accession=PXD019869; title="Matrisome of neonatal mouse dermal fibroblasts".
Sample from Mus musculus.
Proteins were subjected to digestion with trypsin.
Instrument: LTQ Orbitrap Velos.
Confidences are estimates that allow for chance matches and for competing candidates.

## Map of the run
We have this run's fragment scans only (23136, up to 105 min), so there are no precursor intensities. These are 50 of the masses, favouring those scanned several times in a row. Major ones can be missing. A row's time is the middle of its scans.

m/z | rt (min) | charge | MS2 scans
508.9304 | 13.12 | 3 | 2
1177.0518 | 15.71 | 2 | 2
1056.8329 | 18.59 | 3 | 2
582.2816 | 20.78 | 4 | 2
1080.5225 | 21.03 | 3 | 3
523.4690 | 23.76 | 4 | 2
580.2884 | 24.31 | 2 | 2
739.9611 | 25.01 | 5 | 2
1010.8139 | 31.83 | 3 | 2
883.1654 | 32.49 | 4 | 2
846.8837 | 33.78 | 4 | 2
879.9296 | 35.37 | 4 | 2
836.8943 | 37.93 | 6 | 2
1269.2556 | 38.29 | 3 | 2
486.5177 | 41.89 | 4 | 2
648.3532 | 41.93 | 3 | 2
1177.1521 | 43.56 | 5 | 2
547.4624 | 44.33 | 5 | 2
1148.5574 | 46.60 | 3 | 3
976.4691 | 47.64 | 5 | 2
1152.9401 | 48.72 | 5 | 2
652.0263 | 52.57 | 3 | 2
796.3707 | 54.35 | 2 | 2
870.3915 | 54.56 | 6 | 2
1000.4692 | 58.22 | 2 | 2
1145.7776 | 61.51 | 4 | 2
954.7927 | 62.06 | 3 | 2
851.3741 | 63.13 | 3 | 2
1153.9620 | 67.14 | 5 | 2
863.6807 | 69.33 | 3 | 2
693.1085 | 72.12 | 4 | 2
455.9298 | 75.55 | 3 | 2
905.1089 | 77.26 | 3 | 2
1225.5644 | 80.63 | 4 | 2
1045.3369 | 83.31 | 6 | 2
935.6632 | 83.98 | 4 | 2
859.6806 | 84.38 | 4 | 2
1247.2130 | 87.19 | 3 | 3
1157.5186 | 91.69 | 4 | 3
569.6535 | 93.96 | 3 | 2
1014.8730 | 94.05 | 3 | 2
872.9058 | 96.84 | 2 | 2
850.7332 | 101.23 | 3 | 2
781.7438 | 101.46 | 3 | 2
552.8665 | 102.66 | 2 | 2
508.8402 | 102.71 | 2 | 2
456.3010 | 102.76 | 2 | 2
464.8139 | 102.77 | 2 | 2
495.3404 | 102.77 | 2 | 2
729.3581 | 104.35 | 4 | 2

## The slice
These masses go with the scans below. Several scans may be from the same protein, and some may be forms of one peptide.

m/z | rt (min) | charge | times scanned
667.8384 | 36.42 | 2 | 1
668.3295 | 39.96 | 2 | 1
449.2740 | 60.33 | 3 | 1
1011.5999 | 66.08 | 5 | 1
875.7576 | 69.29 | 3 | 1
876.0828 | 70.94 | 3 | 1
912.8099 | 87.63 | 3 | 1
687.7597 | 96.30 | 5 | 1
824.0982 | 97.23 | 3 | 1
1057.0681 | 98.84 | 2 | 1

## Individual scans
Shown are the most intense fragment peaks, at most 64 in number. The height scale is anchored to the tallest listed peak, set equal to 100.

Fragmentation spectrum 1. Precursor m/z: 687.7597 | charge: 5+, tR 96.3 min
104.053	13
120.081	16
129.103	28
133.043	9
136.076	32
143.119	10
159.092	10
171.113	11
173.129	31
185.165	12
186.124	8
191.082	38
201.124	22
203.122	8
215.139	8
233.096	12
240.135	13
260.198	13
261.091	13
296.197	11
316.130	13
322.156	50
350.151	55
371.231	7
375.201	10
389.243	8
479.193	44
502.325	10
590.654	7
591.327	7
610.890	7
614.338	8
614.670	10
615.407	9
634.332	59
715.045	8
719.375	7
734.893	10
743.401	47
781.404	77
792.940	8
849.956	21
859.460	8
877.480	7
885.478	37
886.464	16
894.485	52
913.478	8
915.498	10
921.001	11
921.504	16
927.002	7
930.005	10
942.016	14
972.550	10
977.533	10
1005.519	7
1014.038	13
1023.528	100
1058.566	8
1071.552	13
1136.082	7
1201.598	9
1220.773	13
Proposed sequence: LGLSFNSITVMEN[Deamidated]GSLANVPHLRELHLDNNK with an M+1 precursor (0.90)
From: Decorin (Dcn, P28654)
Ion assignments:
| m/z | ion |
|---|---|
| 375.201 | y3 |
| 743.401 | y12++ |
| 792.940 | y13++ |
| 849.956 | y14++ |
| 885.478 | y15++ |
| 590.654 | y15+++ |
| 942.016 | y16++ |
| 1014.038 | y18++ |
| 1071.552 | y19++ |
| 1136.082 | y20++ |
| 1201.598 | y21++ |
| 171.113 | b2 |
| 371.231 | b4 |
| 719.375 | b7 |
| 129.103 | y1-H2O |
| 734.893 | y12-NH3++ |
| 1005.519 | y18-NH3++ |
| 614.338 | b6-H2O |
| 915.498 | b9-H2O |
| 143.119 | a2 |
| 104.053 | M immonium |
| 120.081 | F immonium |

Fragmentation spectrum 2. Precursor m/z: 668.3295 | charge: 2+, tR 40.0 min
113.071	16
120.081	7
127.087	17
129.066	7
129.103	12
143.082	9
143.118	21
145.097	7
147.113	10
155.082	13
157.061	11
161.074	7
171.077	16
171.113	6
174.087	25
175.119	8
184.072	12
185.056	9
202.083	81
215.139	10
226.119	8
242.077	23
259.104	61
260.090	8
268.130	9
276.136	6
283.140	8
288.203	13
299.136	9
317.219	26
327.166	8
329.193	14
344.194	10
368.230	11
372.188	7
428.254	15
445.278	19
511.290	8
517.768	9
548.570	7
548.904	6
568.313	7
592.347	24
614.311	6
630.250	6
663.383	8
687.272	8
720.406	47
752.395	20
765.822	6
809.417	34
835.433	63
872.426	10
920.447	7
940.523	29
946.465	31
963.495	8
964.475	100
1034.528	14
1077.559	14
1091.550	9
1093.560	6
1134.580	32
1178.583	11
Proposed sequence: NSGIEN[Deamidated]GAFQGLK (0.99)
From: Decorin (Dcn, P28654)
Ion assignments:
| m/z | ion |
|---|---|
| 147.113 | y1 |
| 317.219 | y3 |
| 445.278 | y4 |
| 592.347 | y5 |
| 663.383 | y6 |
| 720.406 | y7 |
| 835.433 | y8 |
| 964.475 | y9 |
| 1077.559 | y10 |
| 1134.580 | y11 |
| 202.083 | b2 |
| 259.104 | b3 |
| 372.188 | b4 |
| 129.103 | y1-H2O |
| 428.254 | y4-NH3 |
| 946.465 | y9-H2O |
| 184.072 | b2-H2O |
| 185.056 | b2-NH3 |
| 242.077 | b3-NH3 |
| 174.087 | a2 |
| 344.194 | a4 |
| 129.066 | int(GA) |
| 143.118 | int(GI-CO) |
| 171.113 | int(GI) |
| 276.136 | int(FQ) |
| 120.081 | F immonium |

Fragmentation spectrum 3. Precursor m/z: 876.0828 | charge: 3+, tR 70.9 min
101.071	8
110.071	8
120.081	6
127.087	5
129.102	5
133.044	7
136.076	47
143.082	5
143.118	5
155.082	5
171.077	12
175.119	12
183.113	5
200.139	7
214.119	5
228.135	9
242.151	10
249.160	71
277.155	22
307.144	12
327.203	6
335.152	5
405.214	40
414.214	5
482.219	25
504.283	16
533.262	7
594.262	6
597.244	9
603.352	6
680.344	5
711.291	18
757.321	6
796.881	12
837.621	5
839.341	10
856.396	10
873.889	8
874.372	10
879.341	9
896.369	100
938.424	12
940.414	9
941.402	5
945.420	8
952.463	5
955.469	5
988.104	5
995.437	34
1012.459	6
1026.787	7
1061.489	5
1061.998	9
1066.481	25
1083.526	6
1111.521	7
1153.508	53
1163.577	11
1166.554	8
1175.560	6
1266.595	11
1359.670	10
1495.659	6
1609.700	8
Proposed sequence: YIQVVYLHNNN[Deamidated]ISAVGQNDFC[Carbamidomethyl]R with an M+1 precursor (0.30) / YIQVVYLHN[Deamidated]N[Deamidated]NISAVGQNDFC[Carbamidomethyl]R (0.20) / YIQVVYLHN[Deamidated]NN[Deamidated]ISAVGQNDFC[Carbamidomethyl]R (0.20) / YIQVVYLHN[Deamidated]NNISAVGQNDFC[Carbamidomethyl]R with an M+1 precursor (0.10)
From: Decorin (Dcn, P28654), if the peptide is right
Ion assignments (top candidate):
| m/z | ion |
|---|---|
| 175.119 | y1 |
| 335.152 | y2 |
| 482.219 | y3 |
| 597.244 | y4 |
| 711.291 | y5 |
| 839.341 | y6 |
| 896.369 | y7 |
| 995.437 | y8 |
| 1066.481 | y9 |
| 1153.508 | y10 |
| 1266.595 | y11 |
| 1495.659 | y13 |
| 1609.700 | y14 |
| 873.889 | y15++ |
| 1061.489 | y18++ |
| 277.155 | b2 |
| 405.214 | b3 |
| 504.283 | b4 |
| 603.352 | b5 |
| 1359.670 | b11 |
| 680.344 | b11++ |
| 879.341 | y7-NH3 |
| 1166.554 | y20-NH3++ |
| 249.160 | a2 |
| 200.139 | int(QV-CO) |
| 228.135 | int(QV) |
| 242.151 | int(IQ) |
| 327.203 | int(QVV) |
| 414.214 | int(YLH) |
| 101.071 | Q immonium |
| 110.071 | H immonium |
| 120.081 | F immonium |
| 133.044 | C(cam) immonium |
| 136.076 | Y immonium |
| 1061.998 | y18++ isotope |

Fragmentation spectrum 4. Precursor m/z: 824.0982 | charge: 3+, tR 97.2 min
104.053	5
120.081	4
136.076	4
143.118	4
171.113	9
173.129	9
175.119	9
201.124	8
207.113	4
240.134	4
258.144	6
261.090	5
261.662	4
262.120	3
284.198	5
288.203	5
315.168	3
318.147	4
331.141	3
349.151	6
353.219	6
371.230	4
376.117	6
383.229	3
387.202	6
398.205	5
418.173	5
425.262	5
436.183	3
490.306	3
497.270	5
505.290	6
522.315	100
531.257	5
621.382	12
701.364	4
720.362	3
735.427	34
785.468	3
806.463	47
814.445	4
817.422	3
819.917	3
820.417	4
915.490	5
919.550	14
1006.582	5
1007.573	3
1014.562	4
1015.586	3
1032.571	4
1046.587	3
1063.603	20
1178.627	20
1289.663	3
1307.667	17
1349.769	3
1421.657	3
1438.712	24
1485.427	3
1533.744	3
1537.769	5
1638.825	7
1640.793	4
Proposed sequence: LGLSFNSITVMEN[Deamidated]GSLANVPHLR (0.99)
From: Decorin (Dcn, P28654)
Ion assignments:
| m/z | ion |
|---|---|
| 175.119 | y1 |
| 288.203 | y2 |
| 425.262 | y3 |
| 522.315 | y4 |
| 261.662 | y4++ |
| 621.382 | y5 |
| 735.427 | y6 |
| 806.463 | y7 |
| 919.550 | y8 |
| 1006.582 | y9 |
| 1063.603 | y10 |
| 1178.627 | y11 |
| 1307.667 | y12 |
| 1438.712 | y13 |
| 1537.769 | y14 |
| 1638.825 | y15 |
| 819.917 | y15++ |
| 171.113 | b2 |
| 284.198 | b3 |
| 371.230 | b4 |
| 1032.571 | b10 |
| 505.290 | y4-NH3 |
| 1289.663 | y12-H2O |
| 353.219 | b4-H2O |
| 701.364 | b7-H2O |
| 814.445 | b8-H2O |
| 915.490 | b9-H2O |
| 1014.562 | b10-H2O |
| 143.118 | a2 |
| 173.129 | int(LS-CO) |
| 201.124 | int(LS) |
| 240.134 | int(GLS-H2O) |
| 258.144 | int(GLS) |
| 261.090 | int(ME) |
| 262.120 | int(FN) |
| 315.168 | int(NSI) |
| 331.141 | int(SFN-H2O) |
| 349.151 | int(SFN) |
| 376.117 | int(MEN[Deamidated]) |
| 436.183 | int(SFNS) |
| 104.053 | M immonium |
| 120.081 | F immonium |
| 820.417 | y15++ isotope |

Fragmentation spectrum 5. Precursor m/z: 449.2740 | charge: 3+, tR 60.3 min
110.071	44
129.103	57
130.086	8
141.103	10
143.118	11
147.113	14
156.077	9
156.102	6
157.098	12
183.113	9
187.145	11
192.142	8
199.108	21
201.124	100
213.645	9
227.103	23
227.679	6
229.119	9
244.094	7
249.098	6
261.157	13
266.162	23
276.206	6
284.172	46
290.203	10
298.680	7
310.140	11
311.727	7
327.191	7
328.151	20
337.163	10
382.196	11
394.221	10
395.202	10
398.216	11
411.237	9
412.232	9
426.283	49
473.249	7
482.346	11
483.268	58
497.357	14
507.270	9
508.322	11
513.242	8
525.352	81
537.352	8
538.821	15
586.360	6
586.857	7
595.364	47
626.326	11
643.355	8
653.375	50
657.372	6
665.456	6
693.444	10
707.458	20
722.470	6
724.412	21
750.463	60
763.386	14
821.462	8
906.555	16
Proposed sequence: [Carbamyl]-LLRVPAGLAQHK (0.90)
From: Decorin (Dcn, P28654)
Ion assignments:
| m/z | ion |
|---|---|
| 147.113 | y1 |
| 284.172 | y2 |
| 412.232 | y3 |
| 483.268 | y4 |
| 298.680 | y5++ |
| 653.375 | y6 |
| 327.191 | y6++ |
| 724.412 | y7 |
| 821.462 | y8 |
| 411.237 | y8++ |
| 538.821 | y10++ |
| 595.364 | y11++ |
| 157.098 | b1 |
| 426.283 | b3 |
| 213.645 | b3++ |
| 525.352 | b4 |
| 693.444 | b6 |
| 750.463 | b7 |
| 130.086 | y1-NH3 |
| 266.162 | y2-H2O |
| 394.221 | y3-H2O |
| 395.202 | y3-NH3 |
| 508.322 | b4-NH3 |
| 129.103 | a1 |
| 497.357 | a4 |
| 722.470 | a7 |
| 337.163 | int(AQH) |
| 110.071 | H immonium |

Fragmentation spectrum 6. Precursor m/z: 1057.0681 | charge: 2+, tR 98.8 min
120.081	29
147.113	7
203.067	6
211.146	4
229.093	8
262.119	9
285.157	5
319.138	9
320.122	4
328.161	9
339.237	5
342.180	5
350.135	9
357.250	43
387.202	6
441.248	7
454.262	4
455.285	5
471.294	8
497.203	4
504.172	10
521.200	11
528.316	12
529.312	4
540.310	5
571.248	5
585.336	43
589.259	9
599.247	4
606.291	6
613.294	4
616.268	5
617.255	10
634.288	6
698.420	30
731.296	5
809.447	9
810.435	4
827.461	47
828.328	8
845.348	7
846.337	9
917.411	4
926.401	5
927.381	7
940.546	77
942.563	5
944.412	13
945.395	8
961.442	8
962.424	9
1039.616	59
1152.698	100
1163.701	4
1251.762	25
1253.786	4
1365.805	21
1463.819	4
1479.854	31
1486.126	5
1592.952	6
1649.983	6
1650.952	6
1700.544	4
Proposed sequence: SDFNGLNNVLVIELGGNPLK (0.99)
From: Decorin (Dcn, P28654)
Ion assignments:
| m/z | ion |
|---|---|
| 147.113 | y1 |
| 357.250 | y3 |
| 471.294 | y4 |
| 528.316 | y5 |
| 585.336 | y6 |
| 698.420 | y7 |
| 827.461 | y8 |
| 940.546 | y9 |
| 1039.616 | y10 |
| 1152.698 | y11 |
| 1251.762 | y12 |
| 1365.805 | y13 |
| 1479.854 | y14 |
| 1592.952 | y15 |
| 203.067 | b2 |
| 350.135 | b3 |
| 521.200 | b5 |
| 634.288 | b6 |
| 961.442 | b9 |
| 339.237 | y3-H2O |
| 454.262 | y4-NH3 |
| 809.447 | y8-H2O |
| 810.435 | y8-NH3 |
| 504.172 | b5-NH3 |
| 616.268 | b6-H2O |
| 617.255 | b6-NH3 |
| 731.296 | b7-NH3 |
| 845.348 | b8-NH3 |
| 944.412 | b9-NH3 |
| 606.291 | a6 |
| 211.146 | int(PL) |
| 229.093 | int(NN) |
| 262.119 | int(FN) |
| 285.157 | int(NGL) |
| 319.138 | int(FNG) |
| 328.161 | int(NNV) |
| 342.180 | int(LNN) |
| 441.248 | int(LNNV) |
| 455.285 | int(LVIE) |
| 120.081 | F immonium |

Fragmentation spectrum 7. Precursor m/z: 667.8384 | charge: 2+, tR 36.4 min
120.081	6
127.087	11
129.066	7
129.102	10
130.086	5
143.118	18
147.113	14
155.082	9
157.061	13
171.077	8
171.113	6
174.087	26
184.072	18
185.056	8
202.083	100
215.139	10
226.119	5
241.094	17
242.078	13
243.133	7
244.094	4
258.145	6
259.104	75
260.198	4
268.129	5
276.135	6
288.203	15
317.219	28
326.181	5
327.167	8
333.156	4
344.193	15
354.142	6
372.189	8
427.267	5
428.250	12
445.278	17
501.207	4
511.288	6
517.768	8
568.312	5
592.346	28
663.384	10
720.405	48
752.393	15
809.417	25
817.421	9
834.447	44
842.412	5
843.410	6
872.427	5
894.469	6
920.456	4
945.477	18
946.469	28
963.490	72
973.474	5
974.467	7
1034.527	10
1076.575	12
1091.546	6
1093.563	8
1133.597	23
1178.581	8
Compared with scan 2, the neutral mass is about 0.98 Da lighter. Shared peaks include that scan's b3, b4, y1, y3, y4, y5, y6 and y7. Shifted by that mass: that scan's y8 to 834.447, y9 to 963.490, y10 to 1076.575, y11 to 1133.597.
Proposed sequence: NSGIENGAFQGLK (0.99)
From: Decorin (Dcn, P28654)
Ion assignments:
| m/z | ion |
|---|---|
| 147.113 | y1 |
| 260.198 | y2 |
| 317.219 | y3 |
| 445.278 | y4 |
| 592.346 | y5 |
| 663.384 | y6 |
| 720.405 | y7 |
| 834.447 | y8 |
| 963.490 | y9 |
| 1076.575 | y10 |
| 1133.597 | y11 |
| 202.083 | b2 |
| 259.104 | b3 |
| 372.189 | b4 |
| 129.102 | y1-H2O |
| 130.086 | y1-NH3 |
| 427.267 | y4-H2O |
| 428.250 | y4-NH3 |
| 817.421 | y8-NH3 |
| 945.477 | y9-H2O |
| 946.469 | y9-NH3 |
| 184.072 | b2-H2O |
| 185.056 | b2-NH3 |
| 241.094 | b3-H2O |
| 242.078 | b3-NH3 |
| 174.087 | a2 |
| 344.193 | a4 |
| 129.066 | int(GA) |
| 143.118 | int(GI-CO) |
| 171.113 | int(GI) |
| 215.139 | int(IE-CO) |
| 243.133 | int(IE) |
| 244.094 | int(EN) |
| 258.145 | int(SGI) |
| 276.135 | int(FQ) |
| 333.156 | int(FQG) |
| 120.081 | F immonium |

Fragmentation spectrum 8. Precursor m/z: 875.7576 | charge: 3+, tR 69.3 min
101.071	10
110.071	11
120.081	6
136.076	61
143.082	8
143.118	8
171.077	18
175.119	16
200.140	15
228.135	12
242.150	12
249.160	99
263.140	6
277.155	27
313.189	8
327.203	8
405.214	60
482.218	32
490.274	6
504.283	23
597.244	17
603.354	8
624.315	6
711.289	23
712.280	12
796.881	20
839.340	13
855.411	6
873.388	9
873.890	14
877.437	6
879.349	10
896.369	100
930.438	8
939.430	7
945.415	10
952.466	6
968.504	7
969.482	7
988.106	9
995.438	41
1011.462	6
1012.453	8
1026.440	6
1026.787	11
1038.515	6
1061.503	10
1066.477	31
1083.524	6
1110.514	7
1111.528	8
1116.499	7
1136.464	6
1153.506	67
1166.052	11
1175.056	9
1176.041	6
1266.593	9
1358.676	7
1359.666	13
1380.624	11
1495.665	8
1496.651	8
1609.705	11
Proposed sequence: YIQVVYLHNN[Deamidated]NISAVGQNDFC[Carbamidomethyl]R (0.65) / YIQVVYLHNNN[Deamidated]ISAVGQNDFC[Carbamidomethyl]R (0.20) / YIQVVYLHN[Deamidated]NNISAVGQNDFC[Carbamidomethyl]R (0.10)
From: Decorin (Dcn, P28654)
Ion assignments (top candidate):
| m/z | ion |
|---|---|
| 175.119 | y1 |
| 482.218 | y3 |
| 597.244 | y4 |
| 711.289 | y5 |
| 839.340 | y6 |
| 896.369 | y7 |
| 995.438 | y8 |
| 1066.477 | y9 |
| 1153.506 | y10 |
| 1266.593 | y11 |
| 1380.624 | y12 |
| 1495.665 | y13 |
| 1609.705 | y14 |
| 873.890 | y15++ |
| 1061.503 | y18++ |
| 1175.056 | y20++ |
| 277.155 | b2 |
| 405.214 | b3 |
| 504.283 | b4 |
| 603.354 | b5 |
| 1359.666 | b11 |
| 879.349 | y7-NH3 |
| 1166.052 | y20-H2O++ |
| 249.160 | a2 |
| 200.140 | int(QV-CO) |
| 228.135 | int(QV) |
| 242.150 | int(IQ) |
| 263.140 | int(VY) |
| 327.203 | int(QVV) |
| 101.071 | Q immonium |
| 110.071 | H immonium |
| 120.081 | F immonium |
| 136.076 | Y immonium |

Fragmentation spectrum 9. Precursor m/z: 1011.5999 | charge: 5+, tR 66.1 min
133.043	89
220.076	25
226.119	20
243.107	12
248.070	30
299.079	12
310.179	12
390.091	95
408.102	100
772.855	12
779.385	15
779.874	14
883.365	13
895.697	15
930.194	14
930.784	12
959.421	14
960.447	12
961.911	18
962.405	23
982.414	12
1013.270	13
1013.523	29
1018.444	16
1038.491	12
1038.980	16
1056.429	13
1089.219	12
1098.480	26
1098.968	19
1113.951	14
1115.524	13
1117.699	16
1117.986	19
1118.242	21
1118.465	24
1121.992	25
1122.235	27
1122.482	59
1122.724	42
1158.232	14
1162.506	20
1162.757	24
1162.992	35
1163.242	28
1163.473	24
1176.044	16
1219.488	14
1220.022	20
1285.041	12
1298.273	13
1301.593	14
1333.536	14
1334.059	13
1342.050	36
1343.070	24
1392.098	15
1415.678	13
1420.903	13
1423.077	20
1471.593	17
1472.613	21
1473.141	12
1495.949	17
Proposed sequence: not identified

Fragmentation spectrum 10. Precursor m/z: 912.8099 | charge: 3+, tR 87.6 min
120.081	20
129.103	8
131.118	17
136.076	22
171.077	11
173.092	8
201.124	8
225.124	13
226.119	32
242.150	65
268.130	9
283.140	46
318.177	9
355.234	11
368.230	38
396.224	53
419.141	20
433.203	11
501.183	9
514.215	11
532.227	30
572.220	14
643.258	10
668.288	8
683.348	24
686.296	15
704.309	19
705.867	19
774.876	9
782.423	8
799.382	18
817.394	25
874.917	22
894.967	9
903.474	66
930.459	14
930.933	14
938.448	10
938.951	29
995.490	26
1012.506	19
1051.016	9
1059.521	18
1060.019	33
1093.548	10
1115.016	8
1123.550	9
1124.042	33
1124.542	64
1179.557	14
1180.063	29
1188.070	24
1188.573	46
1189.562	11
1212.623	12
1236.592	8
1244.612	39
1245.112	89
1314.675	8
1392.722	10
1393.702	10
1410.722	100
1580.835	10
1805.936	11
Proposed sequence: ISDTN[Deamidated]ITAIPQGLPTSLTEVHLDGNK with an M+1 precursor (0.90)
From: Decorin (Dcn, P28654)
Ion assignments:
| m/z | ion |
|---|---|
| 318.177 | y3 |
| 433.203 | y4 |
| 683.348 | y6 |
| 782.423 | y7 |
| 1012.506 | y9 |
| 1410.722 | y13 |
| 705.867 | y13++ |
| 1580.835 | y15 |
| 1805.936 | y17 |
| 903.474 | y17++ |
| 201.124 | b2 |
| 532.227 | b5 |
| 817.394 | b8 |
| 1212.623 | b12 |
| 129.103 | y1-H2O |
| 995.490 | y9-NH3 |
| 1392.722 | y13-H2O |
| 1393.702 | y13-NH3 |
| 894.967 | y17-NH3++ |
| 514.215 | b5-H2O |
| 799.382 | b8-H2O |
| 283.140 | int(PQG) |
| 396.224 | int(IPQG) |
| 419.141 | int(SDTN[Deamidated]) |

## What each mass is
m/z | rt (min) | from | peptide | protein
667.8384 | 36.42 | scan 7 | NSGIENGAFQGLK | Dcn
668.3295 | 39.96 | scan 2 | NSGIEN[Deamidated]GAFQGLK | Dcn
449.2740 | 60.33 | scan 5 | [Carbamyl]-LLRVPAGLAQHK | Dcn
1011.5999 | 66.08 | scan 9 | unlabelled | -
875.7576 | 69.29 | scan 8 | YIQVVYLHNN[Deamidated]NISAVGQNDFC[Carbamidomethyl]R (site uncertain) | Dcn
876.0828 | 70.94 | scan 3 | YIQVVYLHNNN[Deamidated]ISAVGQNDFC[Carbamidomethyl]R with an M+1 precursor (only a guess) | Dcn, if the peptide is right
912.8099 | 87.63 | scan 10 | ISDTN[Deamidated]ITAIPQGLPTSLTEVHLDGNK with an M+1 precursor | Dcn
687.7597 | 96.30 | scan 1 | LGLSFNSITVMEN[Deamidated]GSLANVPHLRELHLDNNK with an M+1 precursor | Dcn
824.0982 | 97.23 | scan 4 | LGLSFNSITVMEN[Deamidated]GSLANVPHLR | Dcn
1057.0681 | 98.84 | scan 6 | SDFNGLNNVLVIELGGNPLK | Dcn

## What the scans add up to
- Scans 1, 2, 4, 5, 6, 7, 8 and 10: 7 peptides of Decorin (Dcn, P28654). These scans cover residues 163-195, 202-227 and 245-309 of its 354 residues. Scan 3 may belong here too.